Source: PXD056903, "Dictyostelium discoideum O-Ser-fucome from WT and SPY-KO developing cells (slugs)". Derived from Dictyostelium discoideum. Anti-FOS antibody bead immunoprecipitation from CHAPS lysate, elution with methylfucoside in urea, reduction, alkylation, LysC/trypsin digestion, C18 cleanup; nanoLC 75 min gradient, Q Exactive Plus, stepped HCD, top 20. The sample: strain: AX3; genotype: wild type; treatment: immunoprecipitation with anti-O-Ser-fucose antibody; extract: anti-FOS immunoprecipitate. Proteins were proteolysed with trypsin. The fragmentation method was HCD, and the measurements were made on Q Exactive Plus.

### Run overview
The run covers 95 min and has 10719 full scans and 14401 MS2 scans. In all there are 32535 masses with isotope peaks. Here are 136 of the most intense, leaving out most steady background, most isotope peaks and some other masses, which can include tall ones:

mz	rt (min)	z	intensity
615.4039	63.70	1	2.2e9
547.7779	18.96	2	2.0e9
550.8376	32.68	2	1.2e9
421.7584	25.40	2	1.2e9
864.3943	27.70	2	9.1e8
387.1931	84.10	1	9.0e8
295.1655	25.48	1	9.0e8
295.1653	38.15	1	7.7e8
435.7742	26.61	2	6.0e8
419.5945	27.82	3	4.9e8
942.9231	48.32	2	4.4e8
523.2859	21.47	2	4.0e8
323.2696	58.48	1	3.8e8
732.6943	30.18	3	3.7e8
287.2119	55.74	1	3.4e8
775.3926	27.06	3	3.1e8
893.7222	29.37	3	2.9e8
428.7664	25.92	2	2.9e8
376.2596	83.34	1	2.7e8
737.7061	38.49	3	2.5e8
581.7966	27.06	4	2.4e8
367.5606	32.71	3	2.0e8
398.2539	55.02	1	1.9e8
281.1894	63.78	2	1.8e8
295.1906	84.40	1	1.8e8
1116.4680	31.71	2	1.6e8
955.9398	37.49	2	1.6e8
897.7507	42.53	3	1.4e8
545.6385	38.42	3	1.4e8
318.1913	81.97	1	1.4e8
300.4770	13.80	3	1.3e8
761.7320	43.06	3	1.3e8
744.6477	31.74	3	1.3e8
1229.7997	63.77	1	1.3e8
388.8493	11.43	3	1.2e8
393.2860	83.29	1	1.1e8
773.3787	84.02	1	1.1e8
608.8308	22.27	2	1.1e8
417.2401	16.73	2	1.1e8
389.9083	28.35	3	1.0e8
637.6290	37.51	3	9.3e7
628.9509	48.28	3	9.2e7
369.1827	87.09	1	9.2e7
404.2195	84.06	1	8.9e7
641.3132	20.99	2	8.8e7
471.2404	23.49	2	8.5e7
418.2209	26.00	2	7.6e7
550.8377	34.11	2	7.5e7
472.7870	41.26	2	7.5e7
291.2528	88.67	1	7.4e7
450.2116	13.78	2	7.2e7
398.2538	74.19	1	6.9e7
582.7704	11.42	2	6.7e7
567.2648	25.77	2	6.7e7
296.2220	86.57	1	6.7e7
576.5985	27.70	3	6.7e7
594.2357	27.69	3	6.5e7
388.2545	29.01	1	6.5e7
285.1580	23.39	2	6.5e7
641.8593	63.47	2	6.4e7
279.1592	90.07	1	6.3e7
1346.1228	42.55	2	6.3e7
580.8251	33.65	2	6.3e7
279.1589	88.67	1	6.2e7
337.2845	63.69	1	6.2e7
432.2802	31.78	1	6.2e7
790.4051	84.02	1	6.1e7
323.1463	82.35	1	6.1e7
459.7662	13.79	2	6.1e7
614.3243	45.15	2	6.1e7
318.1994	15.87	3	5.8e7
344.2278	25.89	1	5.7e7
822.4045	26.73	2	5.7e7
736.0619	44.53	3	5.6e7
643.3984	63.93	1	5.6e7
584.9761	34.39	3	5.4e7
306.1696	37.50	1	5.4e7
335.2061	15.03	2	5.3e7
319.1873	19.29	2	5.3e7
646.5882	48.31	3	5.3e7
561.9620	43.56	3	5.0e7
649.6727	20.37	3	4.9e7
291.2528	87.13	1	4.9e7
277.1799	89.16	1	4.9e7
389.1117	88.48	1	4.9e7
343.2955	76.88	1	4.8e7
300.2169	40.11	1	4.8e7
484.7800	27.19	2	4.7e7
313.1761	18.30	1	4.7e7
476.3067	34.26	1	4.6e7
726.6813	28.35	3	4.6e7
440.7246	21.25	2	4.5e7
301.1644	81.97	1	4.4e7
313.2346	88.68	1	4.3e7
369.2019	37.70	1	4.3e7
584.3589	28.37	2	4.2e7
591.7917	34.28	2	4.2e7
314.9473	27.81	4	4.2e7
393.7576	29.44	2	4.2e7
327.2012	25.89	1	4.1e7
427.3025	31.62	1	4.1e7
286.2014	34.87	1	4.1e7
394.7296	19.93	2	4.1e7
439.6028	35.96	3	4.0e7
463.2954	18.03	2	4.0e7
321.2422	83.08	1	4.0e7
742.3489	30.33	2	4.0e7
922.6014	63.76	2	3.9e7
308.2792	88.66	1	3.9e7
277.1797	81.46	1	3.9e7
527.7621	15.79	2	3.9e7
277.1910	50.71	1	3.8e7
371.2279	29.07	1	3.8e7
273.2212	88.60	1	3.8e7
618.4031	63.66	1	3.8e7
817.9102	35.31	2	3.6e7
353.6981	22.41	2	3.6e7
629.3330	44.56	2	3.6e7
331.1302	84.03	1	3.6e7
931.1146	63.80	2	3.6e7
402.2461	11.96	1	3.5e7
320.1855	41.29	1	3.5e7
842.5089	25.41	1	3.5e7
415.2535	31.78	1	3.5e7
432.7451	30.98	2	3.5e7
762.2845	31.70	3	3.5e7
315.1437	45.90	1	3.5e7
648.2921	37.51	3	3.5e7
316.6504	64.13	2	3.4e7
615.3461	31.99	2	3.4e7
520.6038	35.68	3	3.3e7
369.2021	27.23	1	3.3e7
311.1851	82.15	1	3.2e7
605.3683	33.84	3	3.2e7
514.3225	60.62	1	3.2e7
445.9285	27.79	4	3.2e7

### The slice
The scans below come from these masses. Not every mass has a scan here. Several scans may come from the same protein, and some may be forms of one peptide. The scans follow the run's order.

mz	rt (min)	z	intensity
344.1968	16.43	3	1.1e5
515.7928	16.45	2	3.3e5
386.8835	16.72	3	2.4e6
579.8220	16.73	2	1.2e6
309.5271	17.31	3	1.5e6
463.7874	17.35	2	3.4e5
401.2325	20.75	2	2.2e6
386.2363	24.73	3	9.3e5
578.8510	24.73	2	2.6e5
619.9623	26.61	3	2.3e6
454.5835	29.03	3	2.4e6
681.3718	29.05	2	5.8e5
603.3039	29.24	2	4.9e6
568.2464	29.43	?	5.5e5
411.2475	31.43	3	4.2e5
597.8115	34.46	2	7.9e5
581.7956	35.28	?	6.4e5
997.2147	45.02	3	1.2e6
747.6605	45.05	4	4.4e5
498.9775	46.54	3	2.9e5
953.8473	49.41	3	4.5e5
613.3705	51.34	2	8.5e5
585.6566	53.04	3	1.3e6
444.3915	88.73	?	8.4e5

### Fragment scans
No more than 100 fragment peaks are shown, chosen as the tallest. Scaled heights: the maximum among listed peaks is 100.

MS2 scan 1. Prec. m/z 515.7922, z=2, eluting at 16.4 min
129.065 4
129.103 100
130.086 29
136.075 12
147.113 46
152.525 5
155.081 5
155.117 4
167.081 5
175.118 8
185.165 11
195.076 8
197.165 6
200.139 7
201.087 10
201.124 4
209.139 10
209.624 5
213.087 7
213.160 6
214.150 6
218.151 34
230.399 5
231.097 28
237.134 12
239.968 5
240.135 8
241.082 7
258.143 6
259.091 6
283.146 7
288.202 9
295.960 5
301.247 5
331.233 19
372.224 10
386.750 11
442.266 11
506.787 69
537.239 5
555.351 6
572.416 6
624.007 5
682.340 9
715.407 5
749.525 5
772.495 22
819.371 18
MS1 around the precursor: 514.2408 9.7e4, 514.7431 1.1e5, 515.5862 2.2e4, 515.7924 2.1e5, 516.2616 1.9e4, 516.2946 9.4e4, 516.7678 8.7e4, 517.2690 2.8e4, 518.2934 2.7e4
Assignment: EEAEKIIAK (0.85)
Source protein: Uncharacterized protein (DDB_G0274407, Q86KA1)
Fragment ions: 129.10: y1-H2O+ | 130.09: y1-NH3+ | 147.11: y1+ | 200.14: y2-H2O+ | 201.09: internal EA | 201.12: y2-NH3+ | 214.15: y4-NH3++ | 218.15: y2+ | 231.10: a2+ | 240.14: internal EK-H2O | 241.08: b2-H2O+ | 258.14: internal EK | 259.09: b2+ | 331.23: y3+ | 386.75: y7++ | 442.27: y8-H2O++ | 506.79: parent-H2O++ | 572.42: y5+ | 682.34: b6-H2O+ | 772.50: y7+

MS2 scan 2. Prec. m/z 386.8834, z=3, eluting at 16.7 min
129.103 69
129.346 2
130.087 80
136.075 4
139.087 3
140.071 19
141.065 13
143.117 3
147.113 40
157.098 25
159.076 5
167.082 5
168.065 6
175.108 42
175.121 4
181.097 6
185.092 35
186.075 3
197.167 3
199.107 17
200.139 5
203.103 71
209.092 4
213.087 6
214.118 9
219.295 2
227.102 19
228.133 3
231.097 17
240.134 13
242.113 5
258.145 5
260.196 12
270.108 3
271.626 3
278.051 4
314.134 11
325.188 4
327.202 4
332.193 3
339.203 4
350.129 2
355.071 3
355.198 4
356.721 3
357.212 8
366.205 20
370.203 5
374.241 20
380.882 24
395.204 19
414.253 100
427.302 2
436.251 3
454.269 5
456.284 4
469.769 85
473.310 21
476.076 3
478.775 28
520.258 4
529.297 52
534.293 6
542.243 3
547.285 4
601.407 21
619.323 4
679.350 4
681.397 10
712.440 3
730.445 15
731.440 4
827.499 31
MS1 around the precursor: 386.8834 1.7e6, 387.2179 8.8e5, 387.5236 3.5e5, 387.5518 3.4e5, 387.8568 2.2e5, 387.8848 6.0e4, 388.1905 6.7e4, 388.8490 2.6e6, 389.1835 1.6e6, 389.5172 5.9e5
Assignment: TTEPEKVNLK (0.99)
Source protein: Uncharacterized protein (DDB_G0274407, Q86KA1)
Fragment ions: 129.10: y1-H2O+ | 130.09: y1-NH3+ | 147.11: y1+ | 175.11: a2+ | 185.09: b2-H2O+ | 199.11: internal EP-CO | 200.14: internal NL-CO | 203.10: b2+ | 209.09: internal EP-H2O | 213.09: internal TE-H2O | 214.12: internal VN | 227.10: internal EP | 228.13: internal NL | 231.10: internal TE | 240.13: internal EK-H2O | 258.15: internal EK | 260.20: y2+ | 314.13: b3-H2O+ | 327.20: internal VNL | 355.20: internal PEK | 356.72: y6-H2O++ | 357.21: y3-NH3+ | 374.24: y3+ | 380.88: parent-H2O+++ | 414.25: y7++ | 454.27: internal PEKV | 456.28: y4-NH3+ | 469.77: y8-H2O++ | 473.31: y4+ | 478.78: y8++ | 529.30: y9++ | 601.41: y5+ | 681.40: internal PEKVNL | 712.44: y6-H2O+ | 730.45: y6+ | 827.50: y7+

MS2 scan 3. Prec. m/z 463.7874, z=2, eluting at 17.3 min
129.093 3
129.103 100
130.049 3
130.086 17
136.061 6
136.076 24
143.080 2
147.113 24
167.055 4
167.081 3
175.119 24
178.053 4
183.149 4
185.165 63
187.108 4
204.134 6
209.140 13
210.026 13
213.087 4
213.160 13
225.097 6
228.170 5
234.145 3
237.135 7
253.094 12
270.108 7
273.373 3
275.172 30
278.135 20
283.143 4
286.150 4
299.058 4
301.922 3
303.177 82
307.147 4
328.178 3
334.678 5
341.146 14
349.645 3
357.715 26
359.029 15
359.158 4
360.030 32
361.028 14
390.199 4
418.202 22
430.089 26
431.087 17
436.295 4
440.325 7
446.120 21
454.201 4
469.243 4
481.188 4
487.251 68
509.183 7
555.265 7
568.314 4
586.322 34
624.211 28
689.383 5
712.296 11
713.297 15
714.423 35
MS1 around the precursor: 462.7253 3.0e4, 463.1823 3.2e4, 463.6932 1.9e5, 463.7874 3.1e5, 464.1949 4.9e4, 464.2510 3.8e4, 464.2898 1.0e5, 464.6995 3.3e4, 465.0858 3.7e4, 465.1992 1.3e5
Assignment: LVKVPDGAK (0.95)
Source protein: Uncharacterized protein (DDB_G0274407, Q86KA1)
Fragment ions: 129.10: y1-H2O+ | 130.09: y1-NH3+ | 147.11: y1+ | 185.17: a2+ | 213.16: b2+ | 270.11: internal PDG | 275.17: y3+ | 341.15: internal PDGA | 357.72: y7++ | 390.20: y4+ | 440.33: b4+ | 469.24: y5-H2O+ | 487.25: y5+ | 568.31: y6-H2O+ | 586.32: y6+ | 714.42: y7+

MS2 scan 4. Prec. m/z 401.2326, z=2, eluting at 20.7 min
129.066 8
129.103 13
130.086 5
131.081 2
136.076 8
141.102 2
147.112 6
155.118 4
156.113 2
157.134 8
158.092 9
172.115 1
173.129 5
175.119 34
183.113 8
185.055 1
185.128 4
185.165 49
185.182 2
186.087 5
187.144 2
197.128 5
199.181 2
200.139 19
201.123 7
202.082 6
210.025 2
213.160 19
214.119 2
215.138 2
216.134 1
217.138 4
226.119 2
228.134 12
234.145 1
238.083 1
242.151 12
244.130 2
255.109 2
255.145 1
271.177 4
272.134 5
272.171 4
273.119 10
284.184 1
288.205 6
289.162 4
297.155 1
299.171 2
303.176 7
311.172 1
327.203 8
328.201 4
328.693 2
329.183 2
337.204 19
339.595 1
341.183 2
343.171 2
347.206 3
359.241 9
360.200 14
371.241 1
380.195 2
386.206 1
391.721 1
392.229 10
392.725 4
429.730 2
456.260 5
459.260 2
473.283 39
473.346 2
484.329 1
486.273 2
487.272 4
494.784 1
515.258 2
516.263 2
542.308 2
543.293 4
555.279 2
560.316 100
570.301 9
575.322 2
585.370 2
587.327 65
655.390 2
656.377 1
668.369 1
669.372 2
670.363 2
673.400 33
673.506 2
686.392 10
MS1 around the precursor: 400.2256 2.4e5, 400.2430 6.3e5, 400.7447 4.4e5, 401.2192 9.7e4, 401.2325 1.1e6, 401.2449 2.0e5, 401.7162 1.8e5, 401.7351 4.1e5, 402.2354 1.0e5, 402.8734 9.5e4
Assignment: GALSNAIR (0.90)
Fragment ions: 129.07: b2+ | 157.13: internal AL-CO | 158.09: y1-NH3+ | 173.13: internal LS-CO | 175.12: y1+ | 183.11: internal LS-H2O | 185.13: internal AL | 186.09: internal NA | 201.12: internal LS | 202.08: internal SN | 242.15: b3+ | 255.11: internal SNA-H2O | 271.18: y2-NH3+ | 273.12: internal SNA | 288.21: y2+ | 299.17: internal NAI | 311.17: b4-H2O+ | 328.20: y6-H2O++ | 328.69: y6-NH3++ | 329.18: b4+ | 337.20: y6++ | 359.24: y3+ | 386.21: internal ALSN | 392.23: parent-H2O++ | 456.26: y4-NH3+ | 473.28: y4+ | 542.31: y5-H2O+ | 543.29: y5-NH3+ | 560.32: y5+ | 655.39: y6-H2O+ | 656.38: y6-NH3+ | 673.40: y6+

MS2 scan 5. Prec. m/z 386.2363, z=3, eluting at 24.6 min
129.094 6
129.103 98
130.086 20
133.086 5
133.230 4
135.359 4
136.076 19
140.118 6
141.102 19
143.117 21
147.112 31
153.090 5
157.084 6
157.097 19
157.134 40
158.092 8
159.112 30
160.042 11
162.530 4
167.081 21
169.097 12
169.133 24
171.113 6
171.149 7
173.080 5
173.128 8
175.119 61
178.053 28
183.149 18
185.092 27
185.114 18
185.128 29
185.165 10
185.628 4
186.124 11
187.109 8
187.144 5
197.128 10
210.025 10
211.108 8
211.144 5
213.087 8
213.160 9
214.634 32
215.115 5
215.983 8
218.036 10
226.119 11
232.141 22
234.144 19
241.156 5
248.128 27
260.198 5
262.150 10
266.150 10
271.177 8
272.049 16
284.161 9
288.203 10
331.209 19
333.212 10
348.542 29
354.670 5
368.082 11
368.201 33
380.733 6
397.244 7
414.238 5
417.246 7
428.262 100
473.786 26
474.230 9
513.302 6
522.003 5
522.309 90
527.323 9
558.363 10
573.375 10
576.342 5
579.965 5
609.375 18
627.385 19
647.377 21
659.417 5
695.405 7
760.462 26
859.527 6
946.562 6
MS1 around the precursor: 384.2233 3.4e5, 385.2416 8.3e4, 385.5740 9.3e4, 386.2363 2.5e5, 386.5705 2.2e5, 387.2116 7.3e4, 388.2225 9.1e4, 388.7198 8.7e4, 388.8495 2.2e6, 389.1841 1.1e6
Assignment: IPSVIADKVSK (0.99)
Source protein: Uncharacterized protein (DDB_G0274407, Q86KA1)
Fragment ions: 129.10: y1-H2O+ | 130.09: y1-NH3+ | 147.11: y1+ | 183.15: a2+ | 211.14: b2+ | 234.14: y2+ | 266.15: internal PSV-H2O | 284.16: internal PSV | 333.21: y3+ | 348.54: y10+++ | 380.73: y7++ | 397.24: b4+ | 414.24: internal ADKV | 473.79: y9++ | 513.30: y10-H2O++ | 522.31: y10++ | 576.34: y5+ | 647.38: y6+ | 760.46: y7+ | 859.53: y8+ | 946.56: y9+

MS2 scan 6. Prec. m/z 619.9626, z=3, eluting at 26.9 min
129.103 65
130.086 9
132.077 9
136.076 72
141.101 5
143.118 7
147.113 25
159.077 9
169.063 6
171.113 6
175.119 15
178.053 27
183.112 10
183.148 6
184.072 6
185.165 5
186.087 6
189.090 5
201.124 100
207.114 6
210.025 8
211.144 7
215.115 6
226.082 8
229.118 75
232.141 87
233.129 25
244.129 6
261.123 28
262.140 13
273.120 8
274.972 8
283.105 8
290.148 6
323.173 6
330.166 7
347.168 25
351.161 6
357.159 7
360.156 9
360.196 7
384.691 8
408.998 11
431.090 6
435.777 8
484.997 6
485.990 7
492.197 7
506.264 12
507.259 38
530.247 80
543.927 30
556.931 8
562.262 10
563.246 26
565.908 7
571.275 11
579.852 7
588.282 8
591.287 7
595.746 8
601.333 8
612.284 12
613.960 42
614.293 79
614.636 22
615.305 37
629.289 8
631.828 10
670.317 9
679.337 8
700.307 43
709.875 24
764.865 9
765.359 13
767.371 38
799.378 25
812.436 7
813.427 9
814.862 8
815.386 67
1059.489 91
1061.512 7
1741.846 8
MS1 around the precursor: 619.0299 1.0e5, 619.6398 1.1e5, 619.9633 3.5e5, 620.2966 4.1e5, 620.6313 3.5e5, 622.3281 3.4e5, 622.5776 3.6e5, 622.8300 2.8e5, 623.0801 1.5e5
Assignment: VETGNQGIPYVHTDDGR (0.99)
Source protein: Small ribosomal subunit protein eS4 (rps4, P51405)
Fragment ions: 136.08: immonium Y | 143.12: internal GI-CO | 159.08: internal TG | 171.11: internal GI | 175.12: y1+ | 183.15: internal IP-CO | 186.09: internal QG | 201.12: a2+ | 211.14: internal IP | 215.12: y2-NH3+ | 229.12: b2+ | 232.14: y2+ | 233.13: internal PY-CO | 261.12: internal PY | 273.12: y5-H2O++ | 330.17: b3+ | 347.17: y3+ | 530.25: y9++ | 543.93: y15+++ | 563.25: y5+ | 613.96: parent-H2O+++ | 614.29: parent-NH3+++ | 615.31: y11++ | 629.29: b6+ | 670.32: y12-H2O++ | 679.34: y12++ | 700.31: y6+ | 764.87: y14++ | 799.38: y7+ | 815.39: y15++ | 1059.49: y9+

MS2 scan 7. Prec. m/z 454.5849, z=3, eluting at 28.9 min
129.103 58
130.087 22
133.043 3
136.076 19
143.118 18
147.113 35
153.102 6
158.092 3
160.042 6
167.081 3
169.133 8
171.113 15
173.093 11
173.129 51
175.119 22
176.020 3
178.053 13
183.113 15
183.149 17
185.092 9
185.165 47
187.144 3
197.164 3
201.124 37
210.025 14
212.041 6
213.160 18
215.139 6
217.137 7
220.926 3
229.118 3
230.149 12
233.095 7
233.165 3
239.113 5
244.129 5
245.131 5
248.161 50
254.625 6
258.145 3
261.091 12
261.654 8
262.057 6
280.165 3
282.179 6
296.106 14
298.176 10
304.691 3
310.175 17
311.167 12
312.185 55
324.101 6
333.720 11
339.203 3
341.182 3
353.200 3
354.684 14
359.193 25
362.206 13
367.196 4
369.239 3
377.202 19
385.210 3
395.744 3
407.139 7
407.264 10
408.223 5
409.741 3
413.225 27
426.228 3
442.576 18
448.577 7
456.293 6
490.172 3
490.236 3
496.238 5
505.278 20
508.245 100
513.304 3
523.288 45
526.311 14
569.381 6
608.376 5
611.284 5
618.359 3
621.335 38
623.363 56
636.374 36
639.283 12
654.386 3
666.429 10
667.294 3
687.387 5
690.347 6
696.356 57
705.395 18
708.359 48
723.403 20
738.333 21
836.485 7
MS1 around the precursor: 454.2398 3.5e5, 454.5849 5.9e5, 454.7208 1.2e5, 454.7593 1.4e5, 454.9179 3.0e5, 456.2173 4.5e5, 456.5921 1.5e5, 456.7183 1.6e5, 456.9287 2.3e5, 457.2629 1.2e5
Assignment: EVKPSLSLMETK (0.99)
Source protein: Uncharacterized protein (DDB_G0274407, Q86KA1)
Fragment ions: 129.10: y1-H2O+ | 130.09: y1-NH3+ | 147.11: y1+ | 201.12: a2+ | 229.12: b2+ | 230.15: y2-H2O+ | 248.16: y2+ | 254.63: y4++ | 280.17: internal PSL-H2O | 298.18: internal PSL | 311.17: y5++ | 339.20: b3-H2O+ | 354.68: y6++ | 359.19: y3-H2O+ | 362.21: b7-H2O++ | 377.20: y3+ | 385.21: internal PSLS | 448.58: parent-H2O+++ | 490.24: y4-H2O+ | 508.25: y4+ | 523.29: b5-H2O+ | 636.37: b6-H2O+ | 654.39: b6+ | 690.35: y6-H2O+ | 708.36: y6+ | 723.40: b7-H2O+ | 836.49: b8-H2O+

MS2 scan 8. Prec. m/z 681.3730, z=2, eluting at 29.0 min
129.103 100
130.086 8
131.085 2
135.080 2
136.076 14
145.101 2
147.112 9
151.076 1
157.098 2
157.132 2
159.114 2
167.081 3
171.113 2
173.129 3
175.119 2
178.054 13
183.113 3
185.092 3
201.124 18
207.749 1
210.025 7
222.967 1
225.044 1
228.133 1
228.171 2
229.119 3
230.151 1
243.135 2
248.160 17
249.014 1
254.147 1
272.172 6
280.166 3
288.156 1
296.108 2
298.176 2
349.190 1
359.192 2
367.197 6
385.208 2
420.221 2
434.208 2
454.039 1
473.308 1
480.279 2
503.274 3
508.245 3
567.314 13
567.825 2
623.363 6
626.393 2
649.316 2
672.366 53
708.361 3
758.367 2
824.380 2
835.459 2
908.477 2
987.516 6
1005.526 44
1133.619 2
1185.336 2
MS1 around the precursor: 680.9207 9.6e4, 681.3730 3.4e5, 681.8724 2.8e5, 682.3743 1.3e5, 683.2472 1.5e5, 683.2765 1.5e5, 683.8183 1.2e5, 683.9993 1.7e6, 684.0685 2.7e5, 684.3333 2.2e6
Same neutral mass as scan 7, in a different charge state and at about the same time. The peaks in common include that scan's b2+, y1+, y2+, y4+ and y6+.
Assignment: EVKPSLSLMETK (0.99)
Source protein: Uncharacterized protein (DDB_G0274407, Q86KA1)
Fragment ions: 129.10: y1-H2O+ | 130.09: y1-NH3+ | 147.11: y1+ | 157.10: internal PS-CO | 167.08: internal PS-H2O | 185.09: internal PS | 201.12: a2+ | 228.17: internal VK | 229.12: b2+ | 230.15: y2-H2O+ | 248.16: y2+ | 280.17: internal PSL-H2O | 288.16: internal SLS | 298.18: internal PSL | 359.19: y3-H2O+ | 385.21: internal PSLS | 503.27: y9++ | 508.25: y4+ | 567.31: y10++ | 672.37: parent-H2O++ | 708.36: y6+ | 908.48: y8+ | 987.52: y9-H2O+ | 1005.53: y9+ | 1133.62: y10+

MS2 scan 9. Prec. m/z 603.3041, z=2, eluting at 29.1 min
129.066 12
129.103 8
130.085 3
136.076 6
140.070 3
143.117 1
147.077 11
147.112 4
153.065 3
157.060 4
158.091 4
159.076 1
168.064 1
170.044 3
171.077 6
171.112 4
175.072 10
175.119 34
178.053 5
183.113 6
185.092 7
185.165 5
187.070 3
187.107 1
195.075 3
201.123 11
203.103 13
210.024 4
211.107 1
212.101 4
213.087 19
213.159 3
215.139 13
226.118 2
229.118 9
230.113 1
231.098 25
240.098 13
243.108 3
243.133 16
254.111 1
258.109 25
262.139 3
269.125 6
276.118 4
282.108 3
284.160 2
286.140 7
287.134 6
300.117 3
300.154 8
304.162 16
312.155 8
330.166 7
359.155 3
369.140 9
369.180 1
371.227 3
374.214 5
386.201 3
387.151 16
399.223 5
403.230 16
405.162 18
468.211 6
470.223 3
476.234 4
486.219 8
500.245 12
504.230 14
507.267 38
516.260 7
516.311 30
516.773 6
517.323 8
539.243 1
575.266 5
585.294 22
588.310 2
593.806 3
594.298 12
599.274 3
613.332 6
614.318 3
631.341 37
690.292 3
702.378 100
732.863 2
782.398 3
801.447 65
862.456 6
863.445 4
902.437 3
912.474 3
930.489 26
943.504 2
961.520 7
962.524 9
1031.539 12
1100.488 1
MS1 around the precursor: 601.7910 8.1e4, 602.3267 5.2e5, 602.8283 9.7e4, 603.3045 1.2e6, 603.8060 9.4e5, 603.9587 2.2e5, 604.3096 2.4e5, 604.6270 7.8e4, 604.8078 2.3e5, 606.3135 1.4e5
Assignment: SSTEVADLVER (0.99)
Source protein: Uncharacterized protein (DDB_G0274407, Q86KA1)
Fragment ions: 143.12: internal VA-CO | 147.08: a2+ | 157.06: b2-H2O+ | 158.09: y1-NH3+ | 159.08: internal AD-CO | 171.11: internal VA | 175.07: b2+ | 175.12: y1+ | 185.17: internal LV-CO | 187.07: internal AD | 201.12: internal EV-CO | 203.10: internal TE-CO | 211.11: internal EV-H2O | 213.09: internal TE-H2O | 213.16: internal LV | 229.12: internal EV | 231.10: internal TE | 258.11: b3-H2O+ | 276.12: b3+ | 286.14: internal VAD | 287.13: y2-NH3+ | 300.15: internal EVA | 304.16: y2+ | 312.16: internal TEV-H2O | 330.17: internal TEV | 386.20: y3-NH3+ | 387.15: b4-H2O+ | 399.22: internal VADL | 403.23: y3+ | 405.16: b4+ | 476.23: a5+ | 486.22: b5-H2O+ | 504.23: b5+ | 507.27: y9-H2O++ | 516.31: y4+ | 575.27: b6+ | 594.30: parent-H2O++ | 613.33: y5-H2O+ | 614.32: y5-NH3+ | 631.34: y5+ | 690.29: b7+ | 702.38: y6+ | 801.45: y7+ | 912.47: y8-H2O+ | 930.49: y8+ | 1031.54: y9+

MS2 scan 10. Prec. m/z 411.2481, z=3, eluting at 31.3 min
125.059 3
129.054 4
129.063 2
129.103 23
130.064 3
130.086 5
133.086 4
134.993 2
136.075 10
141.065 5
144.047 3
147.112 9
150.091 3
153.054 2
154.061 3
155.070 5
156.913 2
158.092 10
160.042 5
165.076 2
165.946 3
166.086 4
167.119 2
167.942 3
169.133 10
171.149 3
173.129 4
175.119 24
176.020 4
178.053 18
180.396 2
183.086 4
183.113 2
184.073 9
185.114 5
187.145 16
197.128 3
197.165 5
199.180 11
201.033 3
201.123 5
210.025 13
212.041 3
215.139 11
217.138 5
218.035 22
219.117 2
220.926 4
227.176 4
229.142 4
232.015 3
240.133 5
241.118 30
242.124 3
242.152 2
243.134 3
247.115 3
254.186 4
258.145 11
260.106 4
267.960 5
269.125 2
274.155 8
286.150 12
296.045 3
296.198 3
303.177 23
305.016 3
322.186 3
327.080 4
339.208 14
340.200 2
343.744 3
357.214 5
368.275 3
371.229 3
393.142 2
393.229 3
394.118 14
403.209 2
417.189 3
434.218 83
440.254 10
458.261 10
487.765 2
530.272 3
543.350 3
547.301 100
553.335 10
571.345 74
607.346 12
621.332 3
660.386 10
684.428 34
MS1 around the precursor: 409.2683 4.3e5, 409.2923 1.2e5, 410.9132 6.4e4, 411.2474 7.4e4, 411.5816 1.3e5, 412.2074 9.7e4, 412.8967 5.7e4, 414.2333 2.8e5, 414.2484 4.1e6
Assignment: KEVTLILMQR via the M+1 peak (0.99)
Source protein: Small ribosomal subunit protein eS4 (rps4, P51405)
Fragment ions: 158.09: y1-NH3+ | 173.13: internal VT-CO | 175.12: y1+ | 183.11: internal VT-H2O | 187.15: internal TL-CO | 197.13: internal TL-H2O | 199.18: internal LI-CO | 201.12: internal VT | 215.14: internal TL | 227.18: internal LI | 240.13: b2-H2O+ | 241.12: b2-NH3+ | 258.15: b2+ | 260.11: internal MQ | 274.16: y4++ | 286.15: y2-NH3+ | 303.18: y2+ | 322.19: y5-NH3++ | 357.21: b3+ | 417.19: y3-NH3+ | 434.22: y3+ | 440.25: b4-H2O+ | 458.26: b4+ | 530.27: y4-NH3+ | 543.35: a5+ | 547.30: y4+ | 553.34: b5-H2O+ | 571.35: b5+ | 660.39: y5+ | 684.43: b6+

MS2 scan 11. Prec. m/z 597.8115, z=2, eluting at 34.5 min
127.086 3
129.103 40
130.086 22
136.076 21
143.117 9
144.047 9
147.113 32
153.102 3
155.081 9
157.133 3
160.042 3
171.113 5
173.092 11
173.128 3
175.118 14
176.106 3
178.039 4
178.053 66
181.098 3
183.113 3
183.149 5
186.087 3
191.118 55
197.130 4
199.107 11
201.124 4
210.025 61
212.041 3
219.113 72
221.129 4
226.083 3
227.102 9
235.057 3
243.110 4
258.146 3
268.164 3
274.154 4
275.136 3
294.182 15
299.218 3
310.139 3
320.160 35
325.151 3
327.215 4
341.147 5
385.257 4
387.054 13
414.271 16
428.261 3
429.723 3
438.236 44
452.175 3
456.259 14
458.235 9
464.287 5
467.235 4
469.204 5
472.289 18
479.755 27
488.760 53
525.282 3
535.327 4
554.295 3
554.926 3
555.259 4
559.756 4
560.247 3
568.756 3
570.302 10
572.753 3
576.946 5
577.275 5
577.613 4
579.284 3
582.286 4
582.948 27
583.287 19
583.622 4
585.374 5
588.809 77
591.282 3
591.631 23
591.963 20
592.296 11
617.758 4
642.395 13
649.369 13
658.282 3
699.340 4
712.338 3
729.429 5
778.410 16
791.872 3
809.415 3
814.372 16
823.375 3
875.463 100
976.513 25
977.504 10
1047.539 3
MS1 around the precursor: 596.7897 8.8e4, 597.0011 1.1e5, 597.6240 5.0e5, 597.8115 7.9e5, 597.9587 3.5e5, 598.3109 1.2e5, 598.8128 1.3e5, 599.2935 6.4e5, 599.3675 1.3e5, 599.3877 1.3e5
Assignment: FATPENAGLFK (0.99)
Source protein: Ran-specific GTPase-activating protein homolog (ranbp1, Q54KD9)
Fragment ions: 129.10: y1-H2O+ | 130.09: y1-NH3+ | 143.12: internal GL-CO | 147.11: y1+ | 155.08: internal AT-H2O | 171.11: internal GL | 173.09: internal AT | 181.10: internal TP-H2O | 186.09: internal NA | 191.12: a2+ | 199.11: internal TP | 219.11: b2+ | 227.10: internal PE | 243.11: internal NAG | 268.16: y5++ | 294.18: y2+ | 320.16: b3+ | 341.15: internal PEN | 429.72: y8-NH3++ | 438.24: y8++ | 464.29: y4+ | 469.20: internal PENAG | 479.76: y9-H2O++ | 488.76: y9++ | 535.33: y5+ | 582.29: internal PENAGL | 588.81: parent-H2O++ | 649.37: y6+ | 778.41: y7+ | 875.46: y8+ | 976.51: y9+ | 1047.54: y10+

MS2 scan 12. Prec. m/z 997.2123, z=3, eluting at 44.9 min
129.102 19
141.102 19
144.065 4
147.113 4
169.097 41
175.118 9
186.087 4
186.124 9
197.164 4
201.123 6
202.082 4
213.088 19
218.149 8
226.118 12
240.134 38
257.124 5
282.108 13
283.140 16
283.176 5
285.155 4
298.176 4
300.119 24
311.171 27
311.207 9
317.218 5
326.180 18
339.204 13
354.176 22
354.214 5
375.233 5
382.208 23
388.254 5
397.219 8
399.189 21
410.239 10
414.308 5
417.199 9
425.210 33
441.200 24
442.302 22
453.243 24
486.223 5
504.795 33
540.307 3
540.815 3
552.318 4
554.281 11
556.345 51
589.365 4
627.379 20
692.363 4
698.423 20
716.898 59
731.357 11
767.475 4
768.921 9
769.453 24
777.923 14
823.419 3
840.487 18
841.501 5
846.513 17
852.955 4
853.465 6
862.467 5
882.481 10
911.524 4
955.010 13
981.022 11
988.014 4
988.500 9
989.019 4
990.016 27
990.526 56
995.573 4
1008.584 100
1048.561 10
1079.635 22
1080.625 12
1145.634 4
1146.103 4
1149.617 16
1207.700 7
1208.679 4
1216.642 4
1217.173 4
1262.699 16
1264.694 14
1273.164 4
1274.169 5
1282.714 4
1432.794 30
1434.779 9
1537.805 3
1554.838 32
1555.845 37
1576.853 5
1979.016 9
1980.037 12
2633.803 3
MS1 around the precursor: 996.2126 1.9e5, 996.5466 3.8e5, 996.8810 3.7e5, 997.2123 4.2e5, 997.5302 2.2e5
Assignment: KLSIPDIDLSSLGSGAPAGGAAPAAAAAPAAVAK via the M+3 peak (0.99)
Source protein: Uncharacterized protein (DDB_G0274407, Q86KA1)
Fragment ions: 129.10: y1-H2O+ | 141.10: internal AP-CO | 147.11: y1+ | 169.10: internal AP | 186.09: internal AGG | 201.12: y2-NH3+ | 202.08: internal GSG | 213.09: internal PD | 218.15: y2+ | 226.12: internal GAP | 240.13: internal APA | 257.12: internal AGGA | 283.14: internal PAGG | 285.16: internal AAAA | 298.18: internal SIP | 311.17: internal AAPA | 311.21: b3-H2O+ | 317.22: y3+ | 339.20: internal PAAV | 354.18: internal PAGGA | 375.23: b7-H2O++ | 382.21: internal PAAAA | 388.25: y4+ | 410.24: internal PAAVA | 414.31: a4+ | 425.21: internal PAGGAA | 441.20: internal PDID | 442.30: b4+ | 453.24: internal PAAAAA | 504.80: y12++ | 540.31: y13++ | 554.28: internal PDIDL | 556.35: y6+ | 627.38: y7+ | 698.42: y8+ | 716.90: y18++ | 767.48: b7+ | 768.92: b16-H2O++ | 769.45: y9+ | 777.92: b16++ | 840.49: y10+ | 852.96: y22++ | 853.47: b18-NH3++ | 882.48: b8+ | 911.52: y11+ | 981.02: b22-H2O++ | 988.01: y25-NH3++ | 990.02: b22++ | 990.53: parent-NH3+++ | 995.57: b9+ | 1008.58: y12+ | 1079.64: y13+ | 1207.70: y15+ | 1264.69: y16+ | 1273.16: y30++ | 1282.71: b12+ | 1432.79: y18+ | 1537.81: b16-NH3+ | 1554.84: b16+ | 1555.85: b16+ iso1 | 1979.02: b22+

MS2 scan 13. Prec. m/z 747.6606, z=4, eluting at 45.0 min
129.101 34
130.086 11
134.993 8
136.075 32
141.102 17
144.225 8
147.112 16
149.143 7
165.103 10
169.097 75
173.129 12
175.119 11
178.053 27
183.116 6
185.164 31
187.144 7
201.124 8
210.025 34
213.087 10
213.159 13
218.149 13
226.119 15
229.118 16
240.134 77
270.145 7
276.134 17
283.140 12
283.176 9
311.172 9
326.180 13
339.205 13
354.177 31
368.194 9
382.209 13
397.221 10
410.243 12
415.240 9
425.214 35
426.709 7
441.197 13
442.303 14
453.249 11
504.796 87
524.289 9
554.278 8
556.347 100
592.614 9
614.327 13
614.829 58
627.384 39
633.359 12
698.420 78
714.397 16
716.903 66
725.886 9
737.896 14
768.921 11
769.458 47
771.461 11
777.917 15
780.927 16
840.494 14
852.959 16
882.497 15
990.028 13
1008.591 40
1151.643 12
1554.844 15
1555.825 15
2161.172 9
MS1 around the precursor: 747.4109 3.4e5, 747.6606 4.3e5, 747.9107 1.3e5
Assignment: KLSIPDIDLSSLGSGAPAGGAAPAAAAAPAAVAK via the M+1 peak (0.90)
Source protein: Uncharacterized protein (DDB_G0274407, Q86KA1)
Fragment ions: 129.10: y1-H2O+ | 130.09: y1-NH3+ | 141.10: internal AP-CO | 147.11: y1+ | 169.10: internal AP | 201.12: y2-NH3+ | 213.09: internal PD | 218.15: y2+ | 226.12: internal GAP | 229.12: internal DI | 240.13: internal APA | 283.14: internal PAGG | 311.17: internal AAPA | 339.21: internal PAAV | 354.18: internal PAGGA | 382.21: internal PAAAA | 410.24: internal PAAVA | 425.21: internal PAGGAA | 441.20: internal PDID | 442.30: b4+ | 453.25: internal PAAAAA | 504.80: y12++ | 556.35: y6+ | 627.38: y7+ | 633.36: b12-NH3++ | 698.42: y8+ | 716.90: y18++ | 768.92: b16-H2O++ | 769.46: y9+ | 777.92: b16++ | 780.93: y20++ | 840.49: y10+ | 852.96: y22++ | 882.50: b8+ | 990.03: b22++ | 1008.59: y12+ | 1151.64: b11-H2O+ | 1554.84: b16+

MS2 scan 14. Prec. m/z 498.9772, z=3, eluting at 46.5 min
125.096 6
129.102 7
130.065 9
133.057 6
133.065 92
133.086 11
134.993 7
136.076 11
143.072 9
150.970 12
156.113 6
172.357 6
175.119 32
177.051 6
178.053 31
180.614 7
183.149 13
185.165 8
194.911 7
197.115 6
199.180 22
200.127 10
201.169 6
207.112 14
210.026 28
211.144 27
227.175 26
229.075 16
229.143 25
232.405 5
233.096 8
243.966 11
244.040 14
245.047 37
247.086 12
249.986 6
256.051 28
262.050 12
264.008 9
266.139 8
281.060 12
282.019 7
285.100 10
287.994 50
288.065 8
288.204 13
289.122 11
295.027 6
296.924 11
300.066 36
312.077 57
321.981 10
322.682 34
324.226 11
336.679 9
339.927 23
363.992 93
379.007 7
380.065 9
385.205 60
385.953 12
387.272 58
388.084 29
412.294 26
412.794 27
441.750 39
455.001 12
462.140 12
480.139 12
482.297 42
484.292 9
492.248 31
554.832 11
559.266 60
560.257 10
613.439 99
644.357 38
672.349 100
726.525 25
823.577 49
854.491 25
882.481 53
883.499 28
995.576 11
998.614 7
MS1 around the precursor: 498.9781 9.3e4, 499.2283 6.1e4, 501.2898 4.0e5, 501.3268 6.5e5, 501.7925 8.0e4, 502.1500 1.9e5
Assignment: LREC(cam)LPLILVLR (0.99)
Source protein: Small ribosomal subunit protein eS4 (rps4, P51405)
Fragment ions: 175.12: y1+ | 288.20: y2+ | 324.23: internal LPL | 336.68: b5++ | 385.21: b6++ | 387.27: y3+ | 412.29: y7++ | 412.79: y7++ iso1 | 441.75: b7++ | 554.83: b9++ | 559.27: b4+ | 613.44: y5+ | 644.36: a5+ | 672.35: b5+ | 726.53: y6+ | 823.58: y7+ | 854.49: a7+ | 882.48: b7+ | 995.58: b8+

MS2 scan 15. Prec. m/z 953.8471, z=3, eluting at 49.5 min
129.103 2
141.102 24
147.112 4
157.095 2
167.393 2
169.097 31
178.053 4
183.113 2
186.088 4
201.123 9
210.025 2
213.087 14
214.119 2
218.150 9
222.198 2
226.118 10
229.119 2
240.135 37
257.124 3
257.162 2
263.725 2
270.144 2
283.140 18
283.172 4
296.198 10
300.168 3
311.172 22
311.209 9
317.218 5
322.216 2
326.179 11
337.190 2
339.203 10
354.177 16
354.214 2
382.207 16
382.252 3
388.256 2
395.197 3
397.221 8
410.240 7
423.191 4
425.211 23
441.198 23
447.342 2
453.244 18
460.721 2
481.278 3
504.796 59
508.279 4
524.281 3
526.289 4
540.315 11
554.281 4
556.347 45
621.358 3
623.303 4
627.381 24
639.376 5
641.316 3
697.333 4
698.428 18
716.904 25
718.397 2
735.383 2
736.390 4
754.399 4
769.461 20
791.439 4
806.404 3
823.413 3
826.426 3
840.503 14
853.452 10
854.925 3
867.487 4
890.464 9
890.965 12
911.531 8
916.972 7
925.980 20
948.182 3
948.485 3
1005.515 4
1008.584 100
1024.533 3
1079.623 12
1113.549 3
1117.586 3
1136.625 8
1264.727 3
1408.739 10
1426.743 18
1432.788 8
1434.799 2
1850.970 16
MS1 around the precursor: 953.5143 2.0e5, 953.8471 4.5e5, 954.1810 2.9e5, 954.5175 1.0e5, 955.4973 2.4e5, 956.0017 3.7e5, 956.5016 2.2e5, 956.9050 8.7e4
Assignment: LSIPDIDLSSLGSGAPAGGAAPAAAAAPAAVAK via the M+1 peak (0.99)
Source protein: Uncharacterized protein (DDB_G0274407, Q86KA1)
Fragment ions: 129.10: y1-H2O+ | 141.10: internal AP-CO | 147.11: y1+ | 169.10: internal AP | 183.11: b2-H2O+ | 186.09: internal AGG | 201.12: b2+ | 213.09: internal PD | 214.12: internal AAA | 218.15: y2+ | 226.12: internal GAP | 229.12: internal DI | 240.14: internal APA | 257.12: internal AGGA | 283.14: internal PAGG | 296.20: b3-H2O+ | 311.17: internal AAPA | 317.22: y3+ | 339.20: internal PAAV | 354.18: internal PAGGA | 382.21: internal PAAAA | 388.26: y4+ | 410.24: internal PAAVA | 441.20: internal PDID | 453.24: internal PAAAAA | 504.80: y12++ | 508.28: b5-H2O+ | 526.29: b5+ | 540.32: y13++ | 554.28: internal PDIDL | 556.35: y6+ | 621.36: b6-H2O+ | 627.38: y7+ | 639.38: b6+ | 641.32: internal PDIDLS | 698.43: y8+ | 716.90: y18++ | 736.39: b7-H2O+ | 754.40: b7+ | 769.46: y9+ | 840.50: y10+ | 867.49: b8+ | 911.53: y11+ | 1008.58: y12+ | 1079.62: y13+ | 1136.63: b11-H2O+ | 1408.74: b15-H2O+ | 1426.74: b15+ | 1432.79: y18+ | 1850.97: b21+

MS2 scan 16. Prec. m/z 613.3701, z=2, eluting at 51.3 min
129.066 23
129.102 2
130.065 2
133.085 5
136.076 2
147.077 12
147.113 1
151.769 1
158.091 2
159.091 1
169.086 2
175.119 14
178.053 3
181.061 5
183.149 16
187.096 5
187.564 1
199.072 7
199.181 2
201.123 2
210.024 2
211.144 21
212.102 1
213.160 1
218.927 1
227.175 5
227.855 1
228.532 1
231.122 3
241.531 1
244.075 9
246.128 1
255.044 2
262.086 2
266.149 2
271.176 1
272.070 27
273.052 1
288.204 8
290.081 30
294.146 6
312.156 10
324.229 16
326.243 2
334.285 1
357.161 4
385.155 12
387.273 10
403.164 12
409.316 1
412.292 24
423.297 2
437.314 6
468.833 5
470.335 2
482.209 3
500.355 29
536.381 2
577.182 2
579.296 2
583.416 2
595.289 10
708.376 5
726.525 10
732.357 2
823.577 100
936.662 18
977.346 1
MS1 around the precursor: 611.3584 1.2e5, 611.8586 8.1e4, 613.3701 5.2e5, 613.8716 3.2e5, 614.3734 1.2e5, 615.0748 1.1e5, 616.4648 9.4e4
Relative to scan 14, this peptide measures about 269.18 Da lighter. Shared peaks include scan 14's y1+, y2+, y3+, y6+, y7+ and y7++. Moved by the same mass: scan 14's b4+ to 290.08 (b2+ here), b5+ to 403.16 (b3+ here).
Assignment: EC(cam)LPLILVLR (0.99)
Source protein: Small ribosomal subunit protein eS4 (rps4, P51405)
Fragment ions: 158.09: y1-NH3+ | 175.12: y1+ | 183.15: internal LP-CO | 199.18: internal LI-CO | 211.14: internal LP | 213.16: internal LV | 227.18: internal LI | 262.09: a2+ | 271.18: y2-NH3+ | 272.07: b2-H2O+ | 288.20: y2+ | 290.08: b2+ | 324.23: internal LPL | 326.24: internal ILV | 385.16: b3-H2O+ | 387.27: y3+ | 403.16: b3+ | 412.29: y7++ | 437.31: internal LPLI | 468.83: y8++ | 482.21: b4-H2O+ | 500.36: y4+ | 536.38: internal PLILV | 595.29: b5-H2O+ | 708.38: b6-H2O+ | 726.53: y6+ | 823.58: y7+ | 936.66: y8+

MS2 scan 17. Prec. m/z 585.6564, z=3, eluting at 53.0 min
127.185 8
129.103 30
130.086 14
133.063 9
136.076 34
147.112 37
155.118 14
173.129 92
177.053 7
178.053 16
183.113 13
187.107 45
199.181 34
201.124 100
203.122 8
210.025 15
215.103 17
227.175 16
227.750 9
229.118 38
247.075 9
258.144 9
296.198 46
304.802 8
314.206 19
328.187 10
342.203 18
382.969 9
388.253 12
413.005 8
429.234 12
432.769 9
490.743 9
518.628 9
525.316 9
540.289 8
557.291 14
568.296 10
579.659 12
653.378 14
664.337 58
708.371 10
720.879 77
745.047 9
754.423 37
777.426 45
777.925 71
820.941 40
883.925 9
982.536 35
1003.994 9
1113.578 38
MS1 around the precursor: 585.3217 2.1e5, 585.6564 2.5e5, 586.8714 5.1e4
Assignment: LSILDVMDLTQHLQK via the M+1 peak (0.99)
Source protein: Uncharacterized protein (DDB_G0274407, Q86KA1)
Fragment ions: 129.10: y1-H2O+ | 130.09: y1-NH3+ | 147.11: y1+ | 173.13: a2+ | 183.11: b2-H2O+ | 187.11: internal DV-CO | 199.18: internal IL-CO | 201.12: b2+ | 215.10: internal DV | 227.18: internal IL | 229.12: internal LD | 247.08: internal MD | 258.14: y2-NH3+ | 296.20: b3-H2O+ | 314.21: b3+ | 328.19: internal LDV | 342.20: internal ILD | 388.25: y3+ | 429.23: internal SILD | 525.32: y4+ | 557.29: y9++ | 653.38: y5+ | 664.34: y11++ | 720.88: y12++ | 754.42: y6+ | 777.43: y13++ | 777.93: y13++ iso1 | 820.94: y14++ | 982.54: y8+ | 1113.58: y9+

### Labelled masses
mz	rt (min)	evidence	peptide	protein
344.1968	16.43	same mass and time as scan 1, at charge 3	EEAEKIIAK	Uncharacterized protein (Q86KA1)
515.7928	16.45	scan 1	EEAEKIIAK	Uncharacterized protein (Q86KA1)
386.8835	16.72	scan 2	TTEPEKVNLK	Uncharacterized protein (Q86KA1)
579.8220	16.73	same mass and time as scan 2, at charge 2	TTEPEKVNLK	Uncharacterized protein (Q86KA1)
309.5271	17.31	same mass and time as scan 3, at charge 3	LVKVPDGAK	Uncharacterized protein (Q86KA1)
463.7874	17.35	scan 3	LVKVPDGAK	Uncharacterized protein (Q86KA1)
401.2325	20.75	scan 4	GALSNAIR	-
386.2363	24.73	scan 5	IPSVIADKVSK	Uncharacterized protein (Q86KA1)
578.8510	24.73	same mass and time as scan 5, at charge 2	IPSVIADKVSK	Uncharacterized protein (Q86KA1)
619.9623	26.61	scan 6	VETGNQGIPYVHTDDGR	rps4
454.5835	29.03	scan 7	EVKPSLSLMETK	Uncharacterized protein (Q86KA1)
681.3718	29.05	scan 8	EVKPSLSLMETK	Uncharacterized protein (Q86KA1)
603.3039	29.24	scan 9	SSTEVADLVER	Uncharacterized protein (Q86KA1)
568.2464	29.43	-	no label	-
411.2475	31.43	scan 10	KEVTLILMQR via the M+1 peak	rps4
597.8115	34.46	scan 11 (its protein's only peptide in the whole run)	FATPENAGLFK	ranbp1 (rests on one peptide)
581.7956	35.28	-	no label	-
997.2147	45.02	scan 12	KLSIPDIDLSSLGSGAPAGGAAPAAAAAPAAVAK via the M+3 peak	Uncharacterized protein (Q86KA1)
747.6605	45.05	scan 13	KLSIPDIDLSSLGSGAPAGGAAPAAAAAPAAVAK via the M+1 peak	Uncharacterized protein (Q86KA1)
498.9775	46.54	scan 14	LREC(cam)LPLILVLR	rps4
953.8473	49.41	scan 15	LSIPDIDLSSLGSGAPAGGAAPAAAAAPAAVAK via the M+1 peak	Uncharacterized protein (Q86KA1)
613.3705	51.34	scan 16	EC(cam)LPLILVLR	rps4
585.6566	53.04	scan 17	LSILDVMDLTQHLQK via the M+1 peak	Uncharacterized protein (Q86KA1)
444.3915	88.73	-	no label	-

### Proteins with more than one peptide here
- Scans 1, 2, 3, 5, 7, 8, 9, 12, 13, 15 and 17: 9 peptides of Uncharacterized protein (DDB_G0274407, Q86KA1). These scans cover residues 31-40, 49-59, 63-111, 118-126, 135-146 and 152-171 of its 182 residues.
- Scans 6, 10, 14 and 16: 4 peptides of Small ribosomal subunit protein eS4 (rps4, P51405). These scans cover residues 38-49, 59-68 and 129-145 of its 267 residues.